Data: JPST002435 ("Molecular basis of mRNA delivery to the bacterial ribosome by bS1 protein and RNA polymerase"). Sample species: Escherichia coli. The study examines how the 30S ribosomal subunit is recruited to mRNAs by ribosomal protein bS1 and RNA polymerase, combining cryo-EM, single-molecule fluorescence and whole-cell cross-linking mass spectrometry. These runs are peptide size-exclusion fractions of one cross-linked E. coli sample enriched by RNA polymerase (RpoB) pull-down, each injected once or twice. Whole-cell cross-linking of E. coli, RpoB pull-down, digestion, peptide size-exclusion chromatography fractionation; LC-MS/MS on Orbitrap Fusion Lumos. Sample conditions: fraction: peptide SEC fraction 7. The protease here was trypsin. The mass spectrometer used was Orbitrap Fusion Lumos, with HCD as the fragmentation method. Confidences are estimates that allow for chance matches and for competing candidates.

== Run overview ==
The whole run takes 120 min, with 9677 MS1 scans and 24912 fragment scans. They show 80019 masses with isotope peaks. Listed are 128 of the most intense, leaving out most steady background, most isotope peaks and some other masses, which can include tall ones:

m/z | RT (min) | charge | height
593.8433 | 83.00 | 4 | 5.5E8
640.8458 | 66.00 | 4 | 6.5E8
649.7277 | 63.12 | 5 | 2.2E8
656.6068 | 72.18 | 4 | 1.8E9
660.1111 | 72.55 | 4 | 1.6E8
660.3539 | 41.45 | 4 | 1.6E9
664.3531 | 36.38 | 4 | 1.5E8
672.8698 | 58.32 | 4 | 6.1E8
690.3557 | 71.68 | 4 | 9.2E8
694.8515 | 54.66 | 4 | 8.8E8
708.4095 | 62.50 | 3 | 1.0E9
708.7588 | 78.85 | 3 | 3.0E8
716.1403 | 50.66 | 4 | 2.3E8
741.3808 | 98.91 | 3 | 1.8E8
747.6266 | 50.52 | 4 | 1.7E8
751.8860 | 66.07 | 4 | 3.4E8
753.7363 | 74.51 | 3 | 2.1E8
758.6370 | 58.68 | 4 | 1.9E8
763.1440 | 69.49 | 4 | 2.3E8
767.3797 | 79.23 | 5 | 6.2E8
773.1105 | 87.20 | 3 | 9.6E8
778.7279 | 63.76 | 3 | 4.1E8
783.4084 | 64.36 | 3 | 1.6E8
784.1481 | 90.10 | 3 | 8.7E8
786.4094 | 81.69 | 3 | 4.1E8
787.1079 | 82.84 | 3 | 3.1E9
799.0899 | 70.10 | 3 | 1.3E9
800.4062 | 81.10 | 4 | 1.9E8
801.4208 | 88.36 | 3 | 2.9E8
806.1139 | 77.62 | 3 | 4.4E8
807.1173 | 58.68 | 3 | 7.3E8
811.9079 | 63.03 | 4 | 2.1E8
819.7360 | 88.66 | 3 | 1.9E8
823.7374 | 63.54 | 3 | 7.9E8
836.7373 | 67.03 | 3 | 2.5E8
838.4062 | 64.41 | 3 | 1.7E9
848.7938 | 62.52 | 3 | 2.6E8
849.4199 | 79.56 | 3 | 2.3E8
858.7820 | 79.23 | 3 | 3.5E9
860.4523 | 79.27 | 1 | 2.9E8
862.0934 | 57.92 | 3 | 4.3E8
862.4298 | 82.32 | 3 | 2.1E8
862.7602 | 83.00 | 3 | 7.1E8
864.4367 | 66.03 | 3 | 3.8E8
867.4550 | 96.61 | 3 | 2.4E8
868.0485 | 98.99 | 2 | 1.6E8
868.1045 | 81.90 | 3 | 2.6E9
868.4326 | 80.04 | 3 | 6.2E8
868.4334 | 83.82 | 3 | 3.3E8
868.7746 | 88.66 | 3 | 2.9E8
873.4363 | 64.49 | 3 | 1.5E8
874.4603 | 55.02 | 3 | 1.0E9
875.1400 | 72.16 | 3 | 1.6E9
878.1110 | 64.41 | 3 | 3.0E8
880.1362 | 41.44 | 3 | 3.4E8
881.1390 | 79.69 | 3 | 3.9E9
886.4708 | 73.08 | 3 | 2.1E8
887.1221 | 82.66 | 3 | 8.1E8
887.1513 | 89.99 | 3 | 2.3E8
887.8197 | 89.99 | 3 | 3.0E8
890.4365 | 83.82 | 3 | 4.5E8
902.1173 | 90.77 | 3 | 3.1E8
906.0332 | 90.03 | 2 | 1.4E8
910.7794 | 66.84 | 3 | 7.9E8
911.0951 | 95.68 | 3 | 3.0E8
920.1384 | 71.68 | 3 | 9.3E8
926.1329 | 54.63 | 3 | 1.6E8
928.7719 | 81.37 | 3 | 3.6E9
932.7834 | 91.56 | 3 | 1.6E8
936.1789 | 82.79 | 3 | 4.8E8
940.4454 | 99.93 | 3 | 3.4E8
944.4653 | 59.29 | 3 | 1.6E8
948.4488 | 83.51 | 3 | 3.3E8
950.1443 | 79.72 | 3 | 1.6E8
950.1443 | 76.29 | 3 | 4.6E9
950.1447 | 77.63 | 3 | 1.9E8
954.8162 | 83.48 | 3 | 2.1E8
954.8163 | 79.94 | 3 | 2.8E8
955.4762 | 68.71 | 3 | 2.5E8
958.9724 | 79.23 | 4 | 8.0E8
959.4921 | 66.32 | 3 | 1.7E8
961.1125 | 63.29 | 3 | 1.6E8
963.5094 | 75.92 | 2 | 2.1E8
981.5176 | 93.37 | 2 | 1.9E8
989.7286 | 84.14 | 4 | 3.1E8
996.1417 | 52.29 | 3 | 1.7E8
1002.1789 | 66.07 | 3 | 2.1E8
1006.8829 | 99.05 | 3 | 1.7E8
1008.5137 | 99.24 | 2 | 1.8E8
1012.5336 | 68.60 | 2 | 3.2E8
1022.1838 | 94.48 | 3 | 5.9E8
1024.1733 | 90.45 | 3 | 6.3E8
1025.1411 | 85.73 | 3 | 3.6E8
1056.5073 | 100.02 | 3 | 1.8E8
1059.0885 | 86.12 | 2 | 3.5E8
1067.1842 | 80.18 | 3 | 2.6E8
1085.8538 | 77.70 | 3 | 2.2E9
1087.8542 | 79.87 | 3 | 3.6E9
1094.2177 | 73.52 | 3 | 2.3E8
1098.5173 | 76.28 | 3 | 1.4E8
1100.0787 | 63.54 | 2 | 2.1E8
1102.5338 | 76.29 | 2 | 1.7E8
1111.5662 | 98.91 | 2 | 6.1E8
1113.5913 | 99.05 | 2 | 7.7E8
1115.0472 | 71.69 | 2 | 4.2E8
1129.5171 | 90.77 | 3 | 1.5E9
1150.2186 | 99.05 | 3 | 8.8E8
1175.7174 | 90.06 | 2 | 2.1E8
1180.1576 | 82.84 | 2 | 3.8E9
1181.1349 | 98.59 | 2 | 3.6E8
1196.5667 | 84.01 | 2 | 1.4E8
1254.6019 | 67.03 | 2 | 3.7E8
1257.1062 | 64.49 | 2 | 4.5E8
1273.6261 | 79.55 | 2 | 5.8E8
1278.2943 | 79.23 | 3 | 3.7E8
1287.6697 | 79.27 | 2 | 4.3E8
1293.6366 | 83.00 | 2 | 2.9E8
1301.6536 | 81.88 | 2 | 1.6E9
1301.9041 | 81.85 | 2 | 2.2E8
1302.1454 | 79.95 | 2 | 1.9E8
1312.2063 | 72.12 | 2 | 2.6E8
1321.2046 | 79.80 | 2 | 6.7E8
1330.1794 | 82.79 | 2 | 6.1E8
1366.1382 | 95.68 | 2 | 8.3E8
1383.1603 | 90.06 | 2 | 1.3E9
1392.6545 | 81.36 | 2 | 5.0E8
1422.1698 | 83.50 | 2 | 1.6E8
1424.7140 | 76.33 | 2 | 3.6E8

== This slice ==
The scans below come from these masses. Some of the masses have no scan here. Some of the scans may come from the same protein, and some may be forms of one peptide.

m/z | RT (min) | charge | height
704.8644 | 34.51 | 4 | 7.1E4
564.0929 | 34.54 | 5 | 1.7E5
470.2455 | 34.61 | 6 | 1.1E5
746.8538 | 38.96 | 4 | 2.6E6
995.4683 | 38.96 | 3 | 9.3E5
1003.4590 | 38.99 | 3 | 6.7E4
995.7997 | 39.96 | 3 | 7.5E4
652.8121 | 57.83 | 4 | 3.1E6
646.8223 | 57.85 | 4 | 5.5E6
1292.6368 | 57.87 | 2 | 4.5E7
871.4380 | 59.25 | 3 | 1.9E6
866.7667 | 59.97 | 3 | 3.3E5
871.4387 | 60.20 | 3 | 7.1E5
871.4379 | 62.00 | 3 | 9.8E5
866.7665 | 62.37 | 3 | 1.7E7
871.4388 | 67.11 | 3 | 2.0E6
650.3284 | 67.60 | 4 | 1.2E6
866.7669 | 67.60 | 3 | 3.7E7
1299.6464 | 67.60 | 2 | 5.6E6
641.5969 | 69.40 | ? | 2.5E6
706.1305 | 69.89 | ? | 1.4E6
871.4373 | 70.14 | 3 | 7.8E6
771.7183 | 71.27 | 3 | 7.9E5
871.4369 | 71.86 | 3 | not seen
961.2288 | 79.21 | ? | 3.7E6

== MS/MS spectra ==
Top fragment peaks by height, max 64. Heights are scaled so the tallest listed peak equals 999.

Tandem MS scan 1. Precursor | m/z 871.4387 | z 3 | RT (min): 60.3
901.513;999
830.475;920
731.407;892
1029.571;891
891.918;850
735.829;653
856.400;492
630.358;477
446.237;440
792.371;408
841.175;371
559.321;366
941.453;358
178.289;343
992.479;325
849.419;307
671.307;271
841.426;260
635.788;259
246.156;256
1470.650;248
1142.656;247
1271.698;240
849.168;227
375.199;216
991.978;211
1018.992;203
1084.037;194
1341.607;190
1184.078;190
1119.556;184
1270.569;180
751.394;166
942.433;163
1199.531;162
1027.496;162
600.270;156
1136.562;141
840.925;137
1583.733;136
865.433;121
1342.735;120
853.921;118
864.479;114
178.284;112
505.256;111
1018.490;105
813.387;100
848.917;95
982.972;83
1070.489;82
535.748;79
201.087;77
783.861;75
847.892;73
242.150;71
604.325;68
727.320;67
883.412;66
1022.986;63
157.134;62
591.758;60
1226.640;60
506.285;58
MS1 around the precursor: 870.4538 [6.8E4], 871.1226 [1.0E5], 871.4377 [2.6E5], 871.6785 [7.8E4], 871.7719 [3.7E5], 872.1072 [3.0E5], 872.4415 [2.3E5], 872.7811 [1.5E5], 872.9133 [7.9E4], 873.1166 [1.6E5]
Sequence: E[+14.0157]RQEQQEQEAAELQAVTAIAEGR[+14.0157]
Confidence: 20%
Competing matches: ERQE[+14.0157]QQEQEAAELQAVTAIAEGR[+14.0157] (20%); ERQE[+14.0157]QQEQEAAELQAVTAIAE[+14.0157]GR (15%); E[+14.0157]RQEQQEQEAAELQAVTAIAE[+14.0157]GR (15%)
Same sequence; the site is what is uncertain.
Source protein: DNA-directed RNA polymerase subunit omega (rpoZ, P0A802), if the peptide is right
Labelled peaks (first sequence): 201.087 -> int EA, 242.150 -> int LQ, 246.156 -> y_2, 375.199 -> y_3, 446.237 -> y_4, 506.285 -> y_10-H2O^2+, 535.748 -> b_8^2+, 559.321 -> y_5, 591.758 -> b_9-NH3^2+, 600.270 -> b_9^2+, 630.358 -> y_6, 635.788 -> b_10^2+, 671.307 -> b_11^2+, 727.320 -> b_12-NH3^2+, 731.407 -> y_7, 735.829 -> b_12^2+, 783.861 -> b_13-NH3^2+, 792.371 -> b_13^2+, 813.387 -> b_6, 830.475 -> y_8, 847.892 -> b_14-NH3^2+, 856.400 -> b_14^2+, 865.433 -> parent-H2O^3+, 883.412 -> b_15-NH3^2+, 891.918 -> b_15^2+, 901.513 -> y_9, 941.453 -> b_16^2+, 942.433 -> b_7, 982.972 -> b_17-H2O^2+, 991.978 -> b_17^2+, 992.479 -> b_17^2+ iso1, 1018.490 -> b_18-H2O^2+, 1018.992 -> b_18-NH3^2+, 1027.496 -> b_18^2+, 1029.571 -> y_10, 1070.489 -> b_8, 1084.037 -> b_19^2+, 1119.556 -> b_20^2+, 1142.656 -> y_11, 1184.078 -> b_21^2+, 1199.531 -> b_9, 1270.569 -> b_10, 1271.698 -> y_12, 1341.607 -> b_11, 1342.735 -> y_13, 1470.650 -> b_12, 1583.733 -> b_13

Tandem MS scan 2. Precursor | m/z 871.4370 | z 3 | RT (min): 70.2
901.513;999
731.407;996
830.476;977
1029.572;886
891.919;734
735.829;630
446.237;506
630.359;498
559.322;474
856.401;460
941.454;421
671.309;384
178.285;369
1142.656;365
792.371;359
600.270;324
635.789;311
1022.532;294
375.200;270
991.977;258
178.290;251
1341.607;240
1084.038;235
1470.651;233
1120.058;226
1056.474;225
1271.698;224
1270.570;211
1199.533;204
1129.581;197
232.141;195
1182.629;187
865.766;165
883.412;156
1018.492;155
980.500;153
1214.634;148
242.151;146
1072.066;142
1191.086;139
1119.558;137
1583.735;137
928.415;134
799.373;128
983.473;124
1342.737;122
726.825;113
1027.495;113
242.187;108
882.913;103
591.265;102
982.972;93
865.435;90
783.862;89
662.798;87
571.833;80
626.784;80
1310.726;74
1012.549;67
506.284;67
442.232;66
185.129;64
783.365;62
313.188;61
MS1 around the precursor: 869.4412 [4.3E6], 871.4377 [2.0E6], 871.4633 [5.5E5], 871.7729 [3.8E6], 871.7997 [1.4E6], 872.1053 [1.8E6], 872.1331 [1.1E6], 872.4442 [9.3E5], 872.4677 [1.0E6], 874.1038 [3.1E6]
Sequence: ERQEQQEQE[+14.0157]AAELQAVTAIAE[+14.0157]GR
Confidence: 90%
Competing matches: -
Source protein: DNA-directed RNA polymerase subunit omega (rpoZ, P0A802)
Labelled peaks: 185.129 -> int AI, 232.141 -> y_2, 242.151 -> int LQ, 313.188 -> int LQA, 375.200 -> y_3, 442.232 -> int AELQ, 446.237 -> y_4, 506.284 -> y_10-H2O^2+, 559.322 -> y_5, 571.833 -> y_11^2+, 591.265 -> b_9-H2O^2+, 600.270 -> b_9^2+, 626.784 -> b_10-H2O^2+, 630.359 -> y_6, 635.789 -> b_10^2+, 662.798 -> b_11-NH3^2+, 671.309 -> b_5, 726.825 -> b_12-H2O^2+, 731.407 -> y_7, 735.829 -> b_12^2+, 783.365 -> b_13-H2O^2+, 783.862 -> b_13-NH3^2+, 792.371 -> b_13^2+, 799.373 -> b_6, 830.476 -> y_8, 856.401 -> b_14^2+, 865.435 -> parent-H2O^3+, 865.766 -> parent-NH3^3+, 882.913 -> b_15-H2O^2+, 883.412 -> b_15-NH3^2+, 891.919 -> b_15^2+, 901.513 -> y_9, 928.415 -> b_7, 941.454 -> b_16^2+, 982.972 -> b_17-H2O^2+, 983.473 -> b_17-NH3^2+, 991.977 -> b_17^2+, 1012.549 -> y_10-NH3, 1018.492 -> b_18-H2O^2+, 1027.495 -> b_18^2+, 1029.572 -> y_10, 1056.474 -> b_8, 1084.038 -> b_19^2+, 1119.558 -> b_20^2+, 1120.058 -> b_20^2+ iso1, 1142.656 -> y_11, 1191.086 -> b_21^2+, 1199.533 -> b_9, 1270.570 -> b_10, 1271.698 -> y_12, 1341.607 -> b_11, 1342.737 -> y_13, 1470.651 -> b_12, 1583.735 -> b_13

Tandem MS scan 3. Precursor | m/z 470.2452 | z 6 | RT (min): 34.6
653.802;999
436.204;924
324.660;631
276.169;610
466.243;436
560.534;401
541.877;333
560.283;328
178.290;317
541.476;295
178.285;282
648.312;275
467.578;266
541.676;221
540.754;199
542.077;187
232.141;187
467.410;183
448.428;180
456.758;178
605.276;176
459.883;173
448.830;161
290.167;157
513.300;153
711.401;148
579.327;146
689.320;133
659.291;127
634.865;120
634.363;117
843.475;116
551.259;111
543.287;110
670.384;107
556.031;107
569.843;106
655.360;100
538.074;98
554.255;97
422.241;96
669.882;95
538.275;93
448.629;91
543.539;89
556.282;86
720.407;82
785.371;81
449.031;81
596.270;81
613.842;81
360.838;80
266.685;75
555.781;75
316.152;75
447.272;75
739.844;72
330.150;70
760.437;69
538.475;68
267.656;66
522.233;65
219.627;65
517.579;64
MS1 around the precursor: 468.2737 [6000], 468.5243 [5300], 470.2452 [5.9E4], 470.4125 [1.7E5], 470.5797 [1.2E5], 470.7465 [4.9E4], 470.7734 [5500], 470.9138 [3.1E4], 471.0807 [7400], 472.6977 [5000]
Sequence: LSHGALPVHLIEATAPESHAHPGFDGR
Confidence: 99%
Competing matches: -
Source protein: 2-octaprenyl-6-methoxyphenol hydroxylase (ubiH, P25534)
Labelled peaks: 232.141 -> y_2, 290.167 -> b_6^2+, 324.660 -> y_6^2+, 360.838 -> y_10^3+, 436.204 -> y_12^3+, 447.272 -> int LPVH, 456.758 -> b_9^2+, 459.883 -> y_13^3+, 466.243 -> b_5, 467.410 -> parent-NH3^6+, 467.578 -> parent-NH3^6+ iso1, 513.300 -> b_10^2+, 522.233 -> int PESHA, 540.754 -> y_10^2+, 551.259 -> y_5, 569.843 -> b_11^2+, 579.327 -> b_6, 596.270 -> y_11-H2O^2+, 605.276 -> y_11^2+, 634.363 -> b_12^2+, 634.865 -> b_12^2+ iso1, 648.312 -> y_6, 653.802 -> y_12^2+, 659.291 -> int PESHAH, 669.882 -> b_13^2+, 670.384 -> b_13^2+ iso1, 689.320 -> y_13^2+, 711.401 -> b_14-H2O^2+, 720.407 -> b_14^2+, 739.844 -> y_14^2+, 785.371 -> y_7

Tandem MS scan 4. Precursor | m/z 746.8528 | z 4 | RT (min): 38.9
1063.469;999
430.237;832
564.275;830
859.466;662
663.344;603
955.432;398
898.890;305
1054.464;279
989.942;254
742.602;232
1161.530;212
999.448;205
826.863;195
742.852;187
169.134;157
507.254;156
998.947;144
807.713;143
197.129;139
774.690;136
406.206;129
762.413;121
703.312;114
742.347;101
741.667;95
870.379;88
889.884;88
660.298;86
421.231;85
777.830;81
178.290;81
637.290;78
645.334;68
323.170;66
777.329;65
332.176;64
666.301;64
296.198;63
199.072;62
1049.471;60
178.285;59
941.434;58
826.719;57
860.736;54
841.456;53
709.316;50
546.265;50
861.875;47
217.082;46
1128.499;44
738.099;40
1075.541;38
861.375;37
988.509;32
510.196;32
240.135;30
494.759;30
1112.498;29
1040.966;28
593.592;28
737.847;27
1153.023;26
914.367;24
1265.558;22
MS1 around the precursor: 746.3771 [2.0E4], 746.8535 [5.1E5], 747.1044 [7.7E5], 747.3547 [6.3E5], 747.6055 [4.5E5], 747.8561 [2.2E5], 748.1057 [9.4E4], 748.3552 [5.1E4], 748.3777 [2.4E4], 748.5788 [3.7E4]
Sequence: GEAHDQEFTIHC[+57.0215]QVSGLSEPVVGTGSSR
Confidence: 99%
Competing matches: -
Source protein: Ribonuclease 3 (rnc, P0A7Y2)
Labelled peaks: 169.134 -> int PV-CO, 197.129 -> int PV, 199.072 -> int SE-H2O, 217.082 -> int SE, 296.198 -> int PVV, 323.170 -> y_7-H2O^2+, 332.176 -> y_7^2+, 406.206 -> y_4, 421.231 -> y_9-H2O^2+, 430.237 -> y_9^2+, 494.759 -> y_10^2+, 507.254 -> y_5, 510.196 -> b_5, 546.265 -> y_6-H2O, 564.275 -> y_6, 637.290 -> b_17^3+, 645.334 -> y_7-H2O, 663.344 -> y_7, 666.301 -> b_18^3+, 709.316 -> b_19^3+, 741.667 -> b_20^3+, 742.347 -> parent-H2O^4+, 742.602 -> parent-NH3^4+, 742.852 -> parent-NH3^4+ iso1, 762.413 -> y_8, 774.690 -> b_21^3+, 777.329 -> b_13^2+, 777.830 -> b_13^2+ iso1, 807.713 -> b_22^3+, 826.719 -> b_23^3+, 826.863 -> b_14^2+, 841.456 -> y_9-H2O, 859.466 -> y_9, 861.375 -> b_15-H2O^2+, 861.875 -> b_15-H2O^2+ iso1, 870.379 -> b_15^2+, 889.884 -> b_16-H2O^2+, 898.890 -> b_16^2+, 914.367 -> b_8, 955.432 -> b_17^2+, 988.509 -> y_10, 989.942 -> b_18-H2O^2+, 998.947 -> b_18^2+, 999.448 -> b_18^2+ iso1, 1054.464 -> b_19-H2O^2+, 1063.469 -> b_19^2+, 1075.541 -> y_11, 1128.499 -> b_10, 1153.023 -> b_21-NH3^2+, 1161.530 -> b_21^2+, 1265.558 -> b_11

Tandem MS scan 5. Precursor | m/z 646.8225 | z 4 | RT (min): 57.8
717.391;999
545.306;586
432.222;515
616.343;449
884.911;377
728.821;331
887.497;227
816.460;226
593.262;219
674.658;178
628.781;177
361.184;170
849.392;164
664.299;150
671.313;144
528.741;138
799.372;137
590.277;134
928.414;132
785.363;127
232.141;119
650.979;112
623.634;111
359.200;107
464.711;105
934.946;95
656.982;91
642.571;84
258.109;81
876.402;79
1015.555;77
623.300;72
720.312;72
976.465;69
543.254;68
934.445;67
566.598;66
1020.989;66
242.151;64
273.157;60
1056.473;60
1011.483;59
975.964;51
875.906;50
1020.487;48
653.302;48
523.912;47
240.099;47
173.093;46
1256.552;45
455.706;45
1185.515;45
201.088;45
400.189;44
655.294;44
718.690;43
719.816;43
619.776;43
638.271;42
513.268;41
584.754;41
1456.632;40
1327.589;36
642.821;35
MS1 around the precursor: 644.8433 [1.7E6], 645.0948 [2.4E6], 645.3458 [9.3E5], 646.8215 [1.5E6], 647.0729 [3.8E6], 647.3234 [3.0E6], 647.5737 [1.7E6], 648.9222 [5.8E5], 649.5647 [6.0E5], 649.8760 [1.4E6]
Compared with scan 2, the neutral mass is about 28.03 Da lighter. Recurring here: that scan's b_5, b_6, b_7, b_8 and y_2.
Sequence: ERQEQQEQEAAELQAVTAIAEGR
Confidence: 98%
Competing matches: -
Source protein: DNA-directed RNA polymerase subunit omega (rpoZ, P0A802)
Labelled peaks: 173.093 -> int TA, 201.088 -> int EA, 232.141 -> y_2, 240.099 -> int QE-H2O, 242.151 -> int LQ, 258.109 -> int QE, 273.157 -> y_5^2+, 359.200 -> y_7^2+, 361.184 -> y_3, 400.189 -> b_6^2+, 432.222 -> y_4, 455.706 -> b_7-H2O^2+, 464.711 -> b_7^2+, 528.741 -> b_8^2+, 543.254 -> b_4, 545.306 -> y_5, 584.754 -> b_9-NH3^2+, 593.262 -> b_9^2+, 616.343 -> y_6, 619.776 -> b_10-H2O^2+, 628.781 -> b_10^2+, 642.571 -> parent-NH3^4+, 642.821 -> parent-NH3^4+ iso1, 653.302 -> b_5-H2O, 655.294 -> b_11-H2O^2+, 664.299 -> b_11^2+, 671.313 -> b_5, 717.391 -> y_7, 719.816 -> b_12-H2O^2+, 720.312 -> b_12-NH3^2+, 728.821 -> b_12^2+, 785.363 -> b_13^2+, 799.372 -> b_6, 816.460 -> y_8, 849.392 -> b_14^2+, 875.906 -> b_15-H2O^2+, 876.402 -> b_15-NH3^2+, 884.911 -> b_15^2+, 887.497 -> y_9, 928.414 -> b_7, 934.445 -> b_16^2+, 934.946 -> b_16^2+ iso1, 975.964 -> b_17-H2O^2+, 976.465 -> b_17-NH3^2+, 1011.483 -> b_18-H2O^2+, 1015.555 -> y_10, 1020.487 -> b_18^2+, 1020.989 -> b_18^2+ iso1, 1056.473 -> b_8, 1185.515 -> b_9, 1256.552 -> b_10, 1327.589 -> b_11, 1456.632 -> b_12

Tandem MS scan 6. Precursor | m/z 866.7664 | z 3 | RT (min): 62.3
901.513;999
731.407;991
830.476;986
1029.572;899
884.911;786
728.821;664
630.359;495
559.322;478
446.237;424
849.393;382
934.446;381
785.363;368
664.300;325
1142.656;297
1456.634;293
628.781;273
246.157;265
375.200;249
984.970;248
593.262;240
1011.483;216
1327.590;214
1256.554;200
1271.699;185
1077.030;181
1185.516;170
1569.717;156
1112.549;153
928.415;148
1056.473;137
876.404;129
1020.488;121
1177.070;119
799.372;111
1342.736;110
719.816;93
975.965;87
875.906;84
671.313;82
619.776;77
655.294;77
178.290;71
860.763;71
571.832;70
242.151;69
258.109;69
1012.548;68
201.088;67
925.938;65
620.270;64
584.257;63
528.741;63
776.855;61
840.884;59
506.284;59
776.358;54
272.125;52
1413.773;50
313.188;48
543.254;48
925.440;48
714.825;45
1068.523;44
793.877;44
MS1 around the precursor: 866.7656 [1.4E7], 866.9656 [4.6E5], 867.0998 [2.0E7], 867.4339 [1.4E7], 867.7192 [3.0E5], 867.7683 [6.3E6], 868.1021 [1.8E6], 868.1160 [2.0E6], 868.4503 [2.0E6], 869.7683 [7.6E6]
Relative to scan 2, the neutral mass is about 14.01 Da lighter. Recurring here: that scan's y_7, y_8, y_9, y_10, y_11, y_11^2+, y_12 and y_13. Shifted by that mass, divided by the ion's charge: scan 2's b_9 to 1185.516, b_9^2+ to 593.262, b_10 to 1256.554, b_10^2+ to 628.781, b_11 to 1327.590.
Sequence: ERQEQQEQEAAELQAVTAIAEGR[+14.0157]
Confidence: 55%
Competing matches: ERQEQQEQEAAELQAVTAIAE[+14.0157]GR (35%)
Same sequence; the site is what is uncertain.
Source protein: DNA-directed RNA polymerase subunit omega (rpoZ, P0A802)
Labelled peaks (first sequence): 201.088 -> int EA, 242.151 -> int LQ, 246.157 -> y_2, 258.109 -> int QE, 272.125 -> int EAA, 313.188 -> int LQA, 375.200 -> y_3, 446.237 -> y_4, 506.284 -> y_10-H2O^2+, 528.741 -> b_8^2+, 543.254 -> b_4, 559.322 -> y_5, 571.832 -> y_11^2+, 584.257 -> b_9-H2O^2+, 593.262 -> b_9^2+, 619.776 -> b_10-H2O^2+, 620.270 -> b_10-NH3^2+, 628.781 -> b_10^2+, 630.359 -> y_6, 655.294 -> b_11-H2O^2+, 664.300 -> b_11^2+, 671.313 -> b_5, 719.816 -> b_12-H2O^2+, 728.821 -> b_12^2+, 731.407 -> y_7, 776.358 -> b_13-H2O^2+, 776.855 -> b_13-NH3^2+, 785.363 -> b_13^2+, 799.372 -> b_6, 830.476 -> y_8, 840.884 -> b_14-NH3^2+, 849.393 -> b_14^2+, 860.763 -> parent-H2O^3+, 875.906 -> b_15-H2O^2+, 876.404 -> b_15-NH3^2+, 884.911 -> b_15^2+, 901.513 -> y_9, 925.440 -> b_16-H2O^2+, 925.938 -> b_16-NH3^2+, 928.415 -> b_7, 934.446 -> b_16^2+, 975.965 -> b_17-H2O^2+, 984.970 -> b_17^2+, 1011.483 -> b_18-H2O^2+, 1012.548 -> y_10-NH3, 1020.488 -> b_18^2+, 1029.572 -> y_10, 1056.473 -> b_8, 1068.523 -> b_19-NH3^2+, 1077.030 -> b_19^2+, 1112.549 -> b_20^2+, 1142.656 -> y_11, 1177.070 -> b_21^2+, 1185.516 -> b_9, 1256.554 -> b_10, 1271.699 -> y_12, 1327.590 -> b_11, 1342.736 -> y_13, 1413.773 -> y_14, 1456.634 -> b_12, 1569.717 -> b_13

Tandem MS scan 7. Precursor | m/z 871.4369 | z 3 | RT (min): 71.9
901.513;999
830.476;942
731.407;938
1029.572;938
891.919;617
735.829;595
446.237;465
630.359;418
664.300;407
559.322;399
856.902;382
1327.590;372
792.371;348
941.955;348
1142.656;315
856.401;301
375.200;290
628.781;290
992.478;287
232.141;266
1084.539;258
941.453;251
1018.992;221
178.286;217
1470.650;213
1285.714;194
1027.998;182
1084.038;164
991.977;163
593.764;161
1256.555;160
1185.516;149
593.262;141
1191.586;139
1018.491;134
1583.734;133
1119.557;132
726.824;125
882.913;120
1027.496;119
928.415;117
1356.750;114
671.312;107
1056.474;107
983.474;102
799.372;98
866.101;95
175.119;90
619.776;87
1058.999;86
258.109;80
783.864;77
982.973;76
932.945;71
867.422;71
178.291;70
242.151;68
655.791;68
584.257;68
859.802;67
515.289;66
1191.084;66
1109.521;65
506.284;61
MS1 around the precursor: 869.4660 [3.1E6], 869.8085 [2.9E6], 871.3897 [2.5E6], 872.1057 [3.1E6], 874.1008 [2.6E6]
Same precursor as scan 2, but 2 min later. A modification may sit on another residue here, which would move the fragments between the two sites. The peaks in common include that scan's y_4, y_5, y_6, y_7, y_8, y_9, y_10 and y_11.
Sequence: ERQEQQEQEAAE[+14.0157]LQAVTAIAE[+14.0157]GR
Confidence: 90%
Competing matches: -
Source protein: DNA-directed RNA polymerase subunit omega (rpoZ, P0A802)
Labelled peaks: 175.119 -> y_1, 232.141 -> y_2, 242.151 -> int LQ, 258.109 -> int QE, 375.200 -> y_3, 446.237 -> y_4, 506.284 -> y_10-H2O^2+, 515.289 -> y_10^2+, 559.322 -> y_5, 584.257 -> b_9-H2O^2+, 593.262 -> b_9^2+, 593.764 -> b_9^2+ iso1, 619.776 -> b_10-H2O^2+, 628.781 -> b_10^2+, 630.359 -> y_6, 655.791 -> b_11-NH3^2+, 664.300 -> b_11^2+, 671.312 -> b_5, 726.824 -> b_12-H2O^2+, 731.407 -> y_7, 735.829 -> b_12^2+, 783.864 -> b_13-NH3^2+, 792.371 -> b_13^2+, 799.372 -> b_6, 830.476 -> y_8, 856.401 -> b_14^2+, 856.902 -> b_14^2+ iso1, 882.913 -> b_15-H2O^2+, 891.919 -> b_15^2+, 901.513 -> y_9, 928.415 -> b_7, 932.945 -> b_16-NH3^2+, 941.453 -> b_16^2+, 941.955 -> b_16^2+ iso1, 982.973 -> b_17-H2O^2+, 983.474 -> b_17-H2O^2+ iso1, 991.977 -> b_17^2+, 992.478 -> b_17^2+ iso1, 1018.491 -> b_18-H2O^2+, 1018.992 -> b_18-NH3^2+, 1027.496 -> b_18^2+, 1027.998 -> b_18^2+ iso1, 1029.572 -> y_10, 1056.474 -> b_8, 1084.038 -> b_19^2+, 1084.539 -> b_19^2+ iso1, 1119.557 -> b_20^2+, 1142.656 -> y_11, 1185.516 -> b_9, 1191.084 -> b_21^2+, 1191.586 -> b_21^2+ iso1, 1256.555 -> b_10, 1285.714 -> y_12, 1327.590 -> b_11, 1356.750 -> y_13, 1470.650 -> b_12, 1583.734 -> b_13

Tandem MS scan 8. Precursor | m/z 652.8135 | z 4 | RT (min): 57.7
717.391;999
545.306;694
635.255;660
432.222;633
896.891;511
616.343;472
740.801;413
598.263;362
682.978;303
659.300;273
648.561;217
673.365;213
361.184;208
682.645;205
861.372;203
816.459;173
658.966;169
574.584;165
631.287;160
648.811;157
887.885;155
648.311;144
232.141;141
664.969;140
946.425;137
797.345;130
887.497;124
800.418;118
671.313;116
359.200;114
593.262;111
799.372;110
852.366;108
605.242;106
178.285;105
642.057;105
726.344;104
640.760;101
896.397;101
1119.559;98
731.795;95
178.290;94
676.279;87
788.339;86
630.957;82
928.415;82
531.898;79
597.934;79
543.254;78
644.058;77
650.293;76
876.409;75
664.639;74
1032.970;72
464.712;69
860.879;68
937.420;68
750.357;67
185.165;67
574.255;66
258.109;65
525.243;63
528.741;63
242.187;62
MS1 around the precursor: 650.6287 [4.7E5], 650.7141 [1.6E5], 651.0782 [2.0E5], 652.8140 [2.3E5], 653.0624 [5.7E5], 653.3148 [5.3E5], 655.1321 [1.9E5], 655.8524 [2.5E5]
Relative to scan 5, this peptide measures about 23.96 Da heavier. The peaks in common include that scan's y_3, y_4, y_5, y_6, y_7, y_7^2+, y_8 and y_9. Moved by the same mass, divided by the ion's charge: that scan's b_9^2+ to 605.242, b_10^2+ to 640.760, b_11^2+ to 676.279, b_12^2+ to 740.801, b_13^2+ to 797.345.
Sequence: ERQEQQEQEAAELQAVTAIAEGR and an aluminium ion in place of three protons (+23.958 Da), position not fixed by the fragments
Confidence: 90%
Competing matches: -
Source protein: DNA-directed RNA polymerase subunit omega (rpoZ, P0A802)
Labelled peaks: 232.141 -> y_2, 258.109 -> int QE, 359.200 -> y_7^2+, 361.184 -> y_3, 432.222 -> y_4, 464.712 -> b_7^2+, 525.243 -> b_4-H2O, 528.741 -> b_8^2+, 543.254 -> b_4, 545.306 -> y_5, 605.242 -> b_9^2+, 616.343 -> y_6, 640.760 -> b_10^2+, 648.311 -> parent-H2O^4+, 648.561 -> parent-NH3^4+, 648.811 -> parent-NH3^4+ iso1, 671.313 -> b_5, 676.279 -> b_11^2+, 717.391 -> y_7, 731.795 -> b_12-H2O^2+, 740.801 -> b_12^2+, 788.339 -> b_13-H2O^2+, 797.345 -> b_13^2+, 799.372 -> b_6, 816.459 -> y_8, 852.366 -> b_14-H2O^2+, 861.372 -> b_14^2+, 887.497 -> y_9, 887.885 -> b_15-H2O^2+, 896.891 -> b_15^2+, 928.415 -> b_7, 937.420 -> b_16-H2O^2+, 946.425 -> b_16^2+

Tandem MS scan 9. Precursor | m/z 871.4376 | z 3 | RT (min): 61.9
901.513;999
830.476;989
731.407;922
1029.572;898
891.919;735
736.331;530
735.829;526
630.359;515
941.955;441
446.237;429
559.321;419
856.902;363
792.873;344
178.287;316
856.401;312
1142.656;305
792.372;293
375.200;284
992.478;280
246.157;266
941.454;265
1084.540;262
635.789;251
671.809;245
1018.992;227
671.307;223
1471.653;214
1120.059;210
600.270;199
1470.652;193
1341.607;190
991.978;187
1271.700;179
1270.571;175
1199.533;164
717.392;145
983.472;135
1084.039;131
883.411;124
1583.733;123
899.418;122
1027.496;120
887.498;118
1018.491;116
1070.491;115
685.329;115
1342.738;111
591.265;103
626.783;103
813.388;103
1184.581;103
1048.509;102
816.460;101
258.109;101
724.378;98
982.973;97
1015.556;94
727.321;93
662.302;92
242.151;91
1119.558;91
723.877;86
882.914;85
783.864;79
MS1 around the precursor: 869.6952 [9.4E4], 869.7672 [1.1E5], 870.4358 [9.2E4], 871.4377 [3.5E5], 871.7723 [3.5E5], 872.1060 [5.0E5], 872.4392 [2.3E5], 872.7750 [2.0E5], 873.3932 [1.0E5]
Sequence: ERQE[+14.0157]QQEQEAAELQAVTAIAEGR[+14.0157]
Confidence: 15%
Competing matches: E[+14.0157]RQEQQEQEAAELQAVTAIAEGR[+14.0157] (15%); ERQE[+14.0157]QQEQEAAELQAVTAIAE[+14.0157]GR (15%); E[+14.0157]RQEQQEQEAAELQAVTAIAE[+14.0157]GR (15%)
Same sequence; the site is what is uncertain.
Source protein: DNA-directed RNA polymerase subunit omega (rpoZ, P0A802), if the peptide is right
Labelled peaks (first sequence): 242.151 -> int LQ, 246.157 -> y_2, 258.109 -> int QE, 375.200 -> y_3, 446.237 -> y_4, 559.321 -> y_5, 591.265 -> b_9-H2O^2+, 600.270 -> b_9^2+, 626.783 -> b_10-H2O^2+, 630.359 -> y_6, 635.789 -> b_10^2+, 662.302 -> b_11-H2O^2+, 671.307 -> b_11^2+, 671.809 -> b_11^2+ iso1, 685.329 -> b_5, 727.321 -> b_12-NH3^2+, 731.407 -> y_7, 735.829 -> b_12^2+, 736.331 -> b_12^2+ iso1, 783.864 -> b_13-NH3^2+, 792.372 -> b_13^2+, 792.873 -> b_13^2+ iso1, 813.388 -> b_6, 830.476 -> y_8, 856.401 -> b_14^2+, 856.902 -> b_14^2+ iso1, 882.914 -> b_15-H2O^2+, 883.411 -> b_15-NH3^2+, 891.919 -> b_15^2+, 901.513 -> y_9, 941.454 -> b_16^2+, 941.955 -> b_16^2+ iso1, 982.973 -> b_17-H2O^2+, 983.472 -> b_17-NH3^2+, 991.978 -> b_17^2+, 992.478 -> b_17^2+ iso1, 1018.491 -> b_18-H2O^2+, 1018.992 -> b_18-NH3^2+, 1027.496 -> b_18^2+, 1029.572 -> y_10, 1070.491 -> b_8, 1084.039 -> b_19^2+, 1084.540 -> b_19^2+ iso1, 1119.558 -> b_20^2+, 1120.059 -> b_20^2+ iso1, 1142.656 -> y_11, 1199.533 -> b_9, 1270.571 -> b_10, 1271.700 -> y_12, 1341.607 -> b_11, 1342.738 -> y_13, 1470.652 -> b_12, 1471.653 -> b_12 iso1, 1583.733 -> b_13

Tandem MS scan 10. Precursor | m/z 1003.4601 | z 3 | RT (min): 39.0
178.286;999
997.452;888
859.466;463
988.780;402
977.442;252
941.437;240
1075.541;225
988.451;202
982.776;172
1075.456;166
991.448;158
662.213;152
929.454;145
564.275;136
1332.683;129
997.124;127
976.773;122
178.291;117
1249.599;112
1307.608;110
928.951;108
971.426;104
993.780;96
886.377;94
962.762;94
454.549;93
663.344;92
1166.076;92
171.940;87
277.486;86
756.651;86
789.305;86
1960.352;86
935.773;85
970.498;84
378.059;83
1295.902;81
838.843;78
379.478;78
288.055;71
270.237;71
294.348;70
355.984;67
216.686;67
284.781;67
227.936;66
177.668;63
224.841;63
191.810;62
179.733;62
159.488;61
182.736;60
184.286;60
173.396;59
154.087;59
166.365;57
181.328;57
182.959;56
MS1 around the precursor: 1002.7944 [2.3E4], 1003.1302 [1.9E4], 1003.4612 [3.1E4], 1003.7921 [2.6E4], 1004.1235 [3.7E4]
Sequence: GEAHDQEFTIHC[+57.0215]QVSGLSEPVVGTGSSR plus an aluminium ion in place of three protons (+23.958 Da), site not determined
Confidence: 40%
Competing matches: -
Source protein: Ribonuclease 3 (rnc, P0A7Y2), if the peptide is right
Labelled peaks: 564.275 -> y_6, 662.213 -> b_6, 663.344 -> y_7, 789.305 -> b_13^2+, 838.843 -> b_14^2+, 859.466 -> y_9, 928.951 -> y_18^2+, 929.454 -> y_18^2+ iso1, 941.437 -> y_26^3+, 970.498 -> y_10-H2O, 997.452 -> parent-H2O^3+, 1075.456 -> b_19^2+, 1075.541 -> y_11, 1307.608 -> y_24^2+, 1332.683 -> y_14

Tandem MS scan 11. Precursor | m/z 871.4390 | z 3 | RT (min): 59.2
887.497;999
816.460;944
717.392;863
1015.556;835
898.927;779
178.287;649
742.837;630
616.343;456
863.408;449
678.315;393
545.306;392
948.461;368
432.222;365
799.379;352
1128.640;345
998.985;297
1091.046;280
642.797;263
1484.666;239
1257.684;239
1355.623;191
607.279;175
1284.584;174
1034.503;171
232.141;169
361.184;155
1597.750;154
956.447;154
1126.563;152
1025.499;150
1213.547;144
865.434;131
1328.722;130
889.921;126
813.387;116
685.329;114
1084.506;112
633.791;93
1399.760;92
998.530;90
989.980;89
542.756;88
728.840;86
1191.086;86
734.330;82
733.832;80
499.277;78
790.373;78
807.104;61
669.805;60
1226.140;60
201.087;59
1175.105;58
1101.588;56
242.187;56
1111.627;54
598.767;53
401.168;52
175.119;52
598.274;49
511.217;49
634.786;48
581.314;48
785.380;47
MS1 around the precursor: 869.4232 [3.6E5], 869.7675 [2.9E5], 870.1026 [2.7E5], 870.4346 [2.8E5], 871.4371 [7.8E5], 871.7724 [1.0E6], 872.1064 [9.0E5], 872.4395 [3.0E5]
Sequence: ERQE[+14.0157]QQE[+14.0157]QEAAELQAVTAIAEGR
Confidence: 35%
Competing matches: E[+14.0157]RQEQQE[+14.0157]QEAAELQAVTAIAEGR (35%); ER[+14.0157]QEQQE[+14.0157]QEAAELQAVTAIAEGR (15%)
Same sequence; the site is what is uncertain.
Source protein: DNA-directed RNA polymerase subunit omega (rpoZ, P0A802)
Labelled peaks (first sequence): 175.119 -> y_1, 201.087 -> int EA, 232.141 -> y_2, 361.184 -> y_3, 401.168 -> int E[+14.0157]QE, 432.222 -> y_4, 499.277 -> y_10-H2O^2+, 542.756 -> b_8^2+, 545.306 -> y_5, 598.274 -> b_9-H2O^2+, 598.767 -> b_9-NH3^2+, 607.279 -> b_9^2+, 616.343 -> y_6, 633.791 -> b_10-H2O^2+, 642.797 -> b_10^2+, 669.805 -> b_11-NH3^2+, 678.315 -> b_11^2+, 685.329 -> b_5, 717.392 -> y_7, 733.832 -> b_12-H2O^2+, 734.330 -> b_12-NH3^2+, 742.837 -> b_12^2+, 790.373 -> b_13-H2O^2+, 799.379 -> b_13^2+, 813.387 -> b_6, 816.460 -> y_8, 863.408 -> b_14^2+, 865.434 -> parent-H2O^3+, 887.497 -> y_9, 889.921 -> b_15-H2O^2+, 898.927 -> b_15^2+, 948.461 -> b_16^2+, 956.447 -> b_7, 989.980 -> b_17-H2O^2+, 998.530 -> y_10-NH3, 998.985 -> b_17^2+, 1015.556 -> y_10, 1025.499 -> b_18-H2O^2+, 1034.503 -> b_18^2+, 1084.506 -> b_8, 1091.046 -> b_19^2+, 1126.563 -> b_20^2+, 1128.640 -> y_11, 1191.086 -> b_21^2+, 1213.547 -> b_9, 1257.684 -> y_12, 1284.584 -> b_10, 1328.722 -> y_13, 1355.623 -> b_11, 1399.760 -> y_14, 1484.666 -> b_12, 1597.750 -> b_13

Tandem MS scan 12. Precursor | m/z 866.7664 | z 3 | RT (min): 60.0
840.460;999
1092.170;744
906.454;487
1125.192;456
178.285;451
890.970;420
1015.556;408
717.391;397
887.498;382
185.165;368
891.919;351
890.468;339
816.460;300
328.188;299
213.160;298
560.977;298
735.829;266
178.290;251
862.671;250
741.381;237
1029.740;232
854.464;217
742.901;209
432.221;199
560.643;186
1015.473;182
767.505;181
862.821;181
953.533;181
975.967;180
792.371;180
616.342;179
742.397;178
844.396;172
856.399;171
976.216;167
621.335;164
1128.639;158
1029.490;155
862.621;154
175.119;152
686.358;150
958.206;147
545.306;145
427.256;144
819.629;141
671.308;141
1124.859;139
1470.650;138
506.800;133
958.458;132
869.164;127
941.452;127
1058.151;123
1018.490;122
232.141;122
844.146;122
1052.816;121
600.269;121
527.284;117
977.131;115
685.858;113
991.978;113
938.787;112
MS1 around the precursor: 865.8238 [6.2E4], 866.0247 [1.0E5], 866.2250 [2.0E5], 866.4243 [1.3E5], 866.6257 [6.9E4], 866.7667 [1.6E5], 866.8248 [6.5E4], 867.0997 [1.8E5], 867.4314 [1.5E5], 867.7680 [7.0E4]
Sequence: ERQEQQE[+14.0157]QEAAELQAVTAIAEGR
Confidence: 20%
Competing matches: ERQEQQEQE[+14.0157]AAELQAVTAIAEGR (20%); E[+14.0157]RQEQQEQEAAELQAVTAIAEGR (15%); ERQE[+14.0157]QQEQEAAELQAVTAIAEGR (15%)
Same sequence; the site is what is uncertain.
Source protein: DNA-directed RNA polymerase subunit omega (rpoZ, P0A802), if the peptide is right
Labelled peaks (first sequence): 175.119 -> y_1, 232.141 -> y_2, 432.221 -> y_4, 545.306 -> y_5, 600.269 -> b_9^2+, 616.342 -> y_6, 671.308 -> b_5, 717.391 -> y_7, 735.829 -> b_12^2+, 792.371 -> b_13^2+, 816.460 -> y_8, 856.399 -> b_14^2+, 887.498 -> y_9, 891.919 -> b_15^2+, 941.452 -> b_16^2+, 991.978 -> b_17^2+, 1015.556 -> y_10, 1018.490 -> b_18-H2O^2+, 1128.639 -> y_11, 1470.650 -> b_12

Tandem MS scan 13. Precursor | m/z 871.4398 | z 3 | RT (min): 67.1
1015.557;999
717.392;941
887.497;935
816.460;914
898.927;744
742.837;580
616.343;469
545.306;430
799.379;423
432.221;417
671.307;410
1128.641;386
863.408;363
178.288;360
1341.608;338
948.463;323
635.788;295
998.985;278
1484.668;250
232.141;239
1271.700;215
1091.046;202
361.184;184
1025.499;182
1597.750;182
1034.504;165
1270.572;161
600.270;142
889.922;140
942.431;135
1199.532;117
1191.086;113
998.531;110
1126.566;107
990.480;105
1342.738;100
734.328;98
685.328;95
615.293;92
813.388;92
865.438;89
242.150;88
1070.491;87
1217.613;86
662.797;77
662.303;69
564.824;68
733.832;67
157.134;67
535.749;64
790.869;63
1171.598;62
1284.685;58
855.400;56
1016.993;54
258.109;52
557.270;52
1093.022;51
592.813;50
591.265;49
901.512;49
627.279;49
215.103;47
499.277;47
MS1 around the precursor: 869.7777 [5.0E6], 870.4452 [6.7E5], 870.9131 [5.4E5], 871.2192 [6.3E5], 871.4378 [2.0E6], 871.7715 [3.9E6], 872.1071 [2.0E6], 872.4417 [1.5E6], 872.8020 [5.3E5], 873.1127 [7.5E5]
Sequence: ERQE[+14.0157]QQEQEAAE[+14.0157]LQAVTAIAEGR
Confidence: 35%
Competing matches: E[+14.0157]RQEQQEQEAAE[+14.0157]LQAVTAIAEGR (35%); ER[+14.0157]QEQQEQEAAE[+14.0157]LQAVTAIAEGR (15%)
Same sequence; the site is what is uncertain.
Source protein: DNA-directed RNA polymerase subunit omega (rpoZ, P0A802)
Labelled peaks (first sequence): 215.103 -> int AE[+14.0157], 232.141 -> y_2, 242.150 -> int LQ, 258.109 -> int QE, 361.184 -> y_3, 432.221 -> y_4, 499.277 -> y_10-H2O^2+, 535.749 -> b_8^2+, 545.306 -> y_5, 557.270 -> b_4, 564.824 -> y_11^2+, 591.265 -> b_9-H2O^2+, 600.270 -> b_9^2+, 616.343 -> y_6, 627.279 -> b_10-NH3^2+, 635.788 -> b_10^2+, 662.303 -> b_11-H2O^2+, 662.797 -> b_11-NH3^2+, 671.307 -> b_11^2+, 685.328 -> b_5, 717.392 -> y_7, 733.832 -> b_12-H2O^2+, 734.328 -> b_12-NH3^2+, 742.837 -> b_12^2+, 790.869 -> b_13-NH3^2+, 799.379 -> b_13^2+, 813.388 -> b_6, 816.460 -> y_8, 863.408 -> b_14^2+, 865.438 -> parent-H2O^3+, 887.497 -> y_9, 889.922 -> b_15-H2O^2+, 898.927 -> b_15^2+, 942.431 -> b_7, 948.463 -> b_16^2+, 990.480 -> b_17-NH3^2+, 998.531 -> y_10-NH3, 998.985 -> b_17^2+, 1015.557 -> y_10, 1025.499 -> b_18-H2O^2+, 1034.504 -> b_18^2+, 1070.491 -> b_8, 1091.046 -> b_19^2+, 1126.566 -> b_20^2+, 1128.641 -> y_11, 1191.086 -> b_21^2+, 1199.532 -> b_9, 1270.572 -> b_10, 1271.700 -> y_12, 1341.608 -> b_11, 1342.738 -> y_13, 1484.668 -> b_12, 1597.750 -> b_13

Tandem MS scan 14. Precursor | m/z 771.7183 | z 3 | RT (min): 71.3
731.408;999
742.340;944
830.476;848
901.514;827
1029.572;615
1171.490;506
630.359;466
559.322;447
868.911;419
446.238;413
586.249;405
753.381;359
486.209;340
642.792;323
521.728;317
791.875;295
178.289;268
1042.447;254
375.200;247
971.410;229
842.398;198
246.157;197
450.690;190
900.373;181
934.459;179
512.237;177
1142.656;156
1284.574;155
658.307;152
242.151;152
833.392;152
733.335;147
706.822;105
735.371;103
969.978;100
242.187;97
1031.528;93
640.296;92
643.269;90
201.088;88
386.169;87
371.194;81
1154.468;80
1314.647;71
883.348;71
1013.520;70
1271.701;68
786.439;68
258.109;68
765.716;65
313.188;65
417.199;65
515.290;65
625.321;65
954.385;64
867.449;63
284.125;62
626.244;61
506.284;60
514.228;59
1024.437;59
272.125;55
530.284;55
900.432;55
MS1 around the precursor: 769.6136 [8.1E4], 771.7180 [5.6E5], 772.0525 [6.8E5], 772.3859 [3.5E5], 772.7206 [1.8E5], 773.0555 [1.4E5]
Compared with scan 7, this peptide measures about 299.16 Da lighter. Shared peaks include that scan's y_5, y_6, y_7, y_8, y_9, y_10, y_10^2+ and y_11. Moved by the same mass: that scan's b_12 to 1171.490 (b_10 here), b_13 to 1284.574 (b_11 here).
Sequence: QEQQEQEAAELQAVTAIAEGR[+14.0157]
Confidence: 60%
Competing matches: QEQQEQEAAELQAVTAIAE[+14.0157]GR (30%)
Same sequence; the site is what is uncertain.
Source protein: DNA-directed RNA polymerase subunit omega (rpoZ, P0A802)
Labelled peaks (first sequence): 201.088 -> int EA, 242.151 -> int LQ, 246.157 -> y_2, 258.109 -> b_2, 272.125 -> int EAA, 313.188 -> int LQA, 371.194 -> int ELQ, 375.200 -> y_3, 386.169 -> b_3, 446.238 -> y_4, 506.284 -> y_10-H2O^2+, 514.228 -> b_4, 515.290 -> y_10^2+, 559.322 -> y_5, 626.244 -> b_5-NH3, 630.359 -> y_6, 643.269 -> b_5, 731.408 -> y_7, 765.716 -> parent-H2O^3+, 830.476 -> y_8, 883.348 -> b_7-NH3, 900.373 -> b_7, 901.514 -> y_9, 954.385 -> b_8-NH3, 971.410 -> b_8, 1024.437 -> b_9-H2O, 1029.572 -> y_10, 1042.447 -> b_9, 1142.656 -> y_11, 1154.468 -> b_10-NH3, 1171.490 -> b_10, 1271.701 -> y_12, 1284.574 -> b_11

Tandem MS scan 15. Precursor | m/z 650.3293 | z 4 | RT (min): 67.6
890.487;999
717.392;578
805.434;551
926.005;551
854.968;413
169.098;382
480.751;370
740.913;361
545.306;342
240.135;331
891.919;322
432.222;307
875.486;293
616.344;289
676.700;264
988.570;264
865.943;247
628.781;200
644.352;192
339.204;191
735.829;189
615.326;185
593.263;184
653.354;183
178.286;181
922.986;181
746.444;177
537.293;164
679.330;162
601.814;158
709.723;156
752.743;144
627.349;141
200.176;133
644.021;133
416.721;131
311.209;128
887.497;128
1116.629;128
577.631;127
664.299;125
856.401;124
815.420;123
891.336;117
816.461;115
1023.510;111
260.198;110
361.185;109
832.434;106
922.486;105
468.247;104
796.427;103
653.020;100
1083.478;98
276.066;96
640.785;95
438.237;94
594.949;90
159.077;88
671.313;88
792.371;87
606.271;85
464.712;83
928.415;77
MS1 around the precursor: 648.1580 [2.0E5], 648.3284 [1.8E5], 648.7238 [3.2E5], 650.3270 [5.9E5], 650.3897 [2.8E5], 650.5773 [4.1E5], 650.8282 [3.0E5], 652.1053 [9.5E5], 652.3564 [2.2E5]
Relative to scan 7, this peptide measures about 14.00 Da lighter. Shared peaks include that scan's b_7, b_9^2+, b_10^2+, b_11^2+, b_12^2+, b_13^2+, b_14^2+ and b_15^2+. Shifted by that mass: scan 7's y_6 to 616.344, y_7 to 717.392, y_8 to 816.461, y_9 to 887.497.
Sequence: ERQEQQEQEAAE[+14.0157]LQAVTAIAEGR
Confidence: 90%
Competing matches: -
Source protein: DNA-directed RNA polymerase subunit omega (rpoZ, P0A802)
Labelled peaks: 361.185 -> y_3, 432.222 -> y_4, 464.712 -> b_7^2+, 545.306 -> y_5, 593.263 -> b_9^2+, 616.344 -> y_6, 627.349 -> y_12-H2O^2+, 628.781 -> b_10^2+, 664.299 -> b_11^2+, 671.313 -> b_5, 717.392 -> y_7, 735.829 -> b_12^2+, 792.371 -> b_13^2+, 816.461 -> y_8, 856.401 -> b_14^2+, 887.497 -> y_9, 891.919 -> b_15^2+, 928.415 -> b_7

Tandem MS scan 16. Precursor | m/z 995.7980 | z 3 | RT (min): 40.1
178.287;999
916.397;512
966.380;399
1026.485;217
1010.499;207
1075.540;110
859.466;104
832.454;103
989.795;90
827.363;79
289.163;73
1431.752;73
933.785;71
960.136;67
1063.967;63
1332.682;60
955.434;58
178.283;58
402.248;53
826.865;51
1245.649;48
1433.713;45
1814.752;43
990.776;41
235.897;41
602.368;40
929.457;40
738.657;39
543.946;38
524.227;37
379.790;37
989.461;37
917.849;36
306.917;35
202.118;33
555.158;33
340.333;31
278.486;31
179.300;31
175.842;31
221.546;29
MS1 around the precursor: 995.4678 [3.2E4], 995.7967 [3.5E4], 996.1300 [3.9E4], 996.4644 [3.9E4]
Sequence: GEAHDQEFTIHC[+57.0215]Q[+0.9840]VSGLSEPVVGTGSSR
Confidence: 35%
Competing matches: GEAHDQEFTIHC[+57.0215]QVSGLSEPVVGTGSSR picked at isotope +1 (15%); GEAHDQ[+0.9840]EFTIHC[+57.0215]QVSGLSEPVVGTGSSR (5%)
Source protein: Ribonuclease 3 (rnc, P0A7Y2), if the peptide is right
Labelled peaks (first sequence): 827.363 -> b_14^2+, 859.466 -> y_9, 929.457 -> y_18^2+, 989.795 -> parent-H2O^3+, 1063.967 -> b_19^2+, 1075.540 -> y_11, 1245.649 -> y_13, 1332.682 -> y_14, 1431.752 -> y_15

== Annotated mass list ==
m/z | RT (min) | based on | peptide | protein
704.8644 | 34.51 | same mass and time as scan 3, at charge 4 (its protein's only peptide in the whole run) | LSHGALPVHLIEATAPESHAHPGFDGR | ubiH (rests on one peptide)
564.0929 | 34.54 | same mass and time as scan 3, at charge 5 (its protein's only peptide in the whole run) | LSHGALPVHLIEATAPESHAHPGFDGR | ubiH (rests on one peptide)
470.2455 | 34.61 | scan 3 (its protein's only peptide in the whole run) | LSHGALPVHLIEATAPESHAHPGFDGR | ubiH (rests on one peptide)
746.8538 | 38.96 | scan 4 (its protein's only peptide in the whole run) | GEAHDQEFTIHC[+57.0215]QVSGLSEPVVGTGSSR | rnc (rests on one peptide)
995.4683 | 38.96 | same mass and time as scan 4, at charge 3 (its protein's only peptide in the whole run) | GEAHDQEFTIHC[+57.0215]QVSGLSEPVVGTGSSR | rnc (rests on one peptide)
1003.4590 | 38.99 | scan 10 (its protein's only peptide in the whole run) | GEAHDQEFTIHC[+57.0215]QVSGLSEPVVGTGSSR with an aluminium ion in place of three protons (+23.958 Da); the site is not settled (only a guess) | rnc, if the peptide is right (rests on one peptide)
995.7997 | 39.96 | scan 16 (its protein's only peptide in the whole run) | GEAHDQEFTIHC[+57.0215]Q[+0.9840]VSGLSEPVVGTGSSR (only a guess) | rnc, if the peptide is right (rests on one peptide)
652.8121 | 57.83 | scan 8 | ERQEQQEQEAAELQAVTAIAEGR and an aluminium ion in place of three protons (+23.958 Da), position not fixed by the fragments | rpoZ
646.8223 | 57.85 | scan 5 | ERQEQQEQEAAELQAVTAIAEGR | rpoZ
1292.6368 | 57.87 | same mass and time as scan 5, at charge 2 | ERQEQQEQEAAELQAVTAIAEGR | rpoZ
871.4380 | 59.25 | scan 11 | ERQE[+14.0157]QQE[+14.0157]QEAAELQAVTAIAEGR (site uncertain) | rpoZ
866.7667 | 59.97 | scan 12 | ERQEQQE[+14.0157]QEAAELQAVTAIAEGR (only a guess) | rpoZ, if the peptide is right
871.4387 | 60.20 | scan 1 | E[+14.0157]RQEQQEQEAAELQAVTAIAEGR[+14.0157] (only a guess) | rpoZ, if the peptide is right
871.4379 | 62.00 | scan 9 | ERQE[+14.0157]QQEQEAAELQAVTAIAEGR[+14.0157] (only a guess) | rpoZ, if the peptide is right
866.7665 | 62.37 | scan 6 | ERQEQQEQEAAELQAVTAIAEGR[+14.0157] (site uncertain) | rpoZ
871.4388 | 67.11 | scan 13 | ERQE[+14.0157]QQEQEAAE[+14.0157]LQAVTAIAEGR (site uncertain) | rpoZ
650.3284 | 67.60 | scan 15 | ERQEQQEQEAAE[+14.0157]LQAVTAIAEGR | rpoZ
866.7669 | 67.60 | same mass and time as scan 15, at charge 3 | ERQEQQEQEAAE[+14.0157]LQAVTAIAEGR | rpoZ
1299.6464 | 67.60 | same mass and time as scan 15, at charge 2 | ERQEQQEQEAAE[+14.0157]LQAVTAIAEGR | rpoZ
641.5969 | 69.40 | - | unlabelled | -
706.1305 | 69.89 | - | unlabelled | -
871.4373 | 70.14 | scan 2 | ERQEQQEQE[+14.0157]AAELQAVTAIAE[+14.0157]GR | rpoZ
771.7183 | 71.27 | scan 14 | QEQQEQEAAELQAVTAIAEGR[+14.0157] (site uncertain) | rpoZ
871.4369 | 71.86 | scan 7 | ERQEQQEQEAAE[+14.0157]LQAVTAIAE[+14.0157]GR | rpoZ
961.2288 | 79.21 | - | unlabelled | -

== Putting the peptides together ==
- Scans 2, 5, 6, 7, 8, 11, 13, 14 and 15: 2 peptides of DNA-directed RNA polymerase subunit omega (rpoZ, P0A802). These scans cover residues 68-90 of its 91 residues. Scans 1, 9 and 12 may belong here too.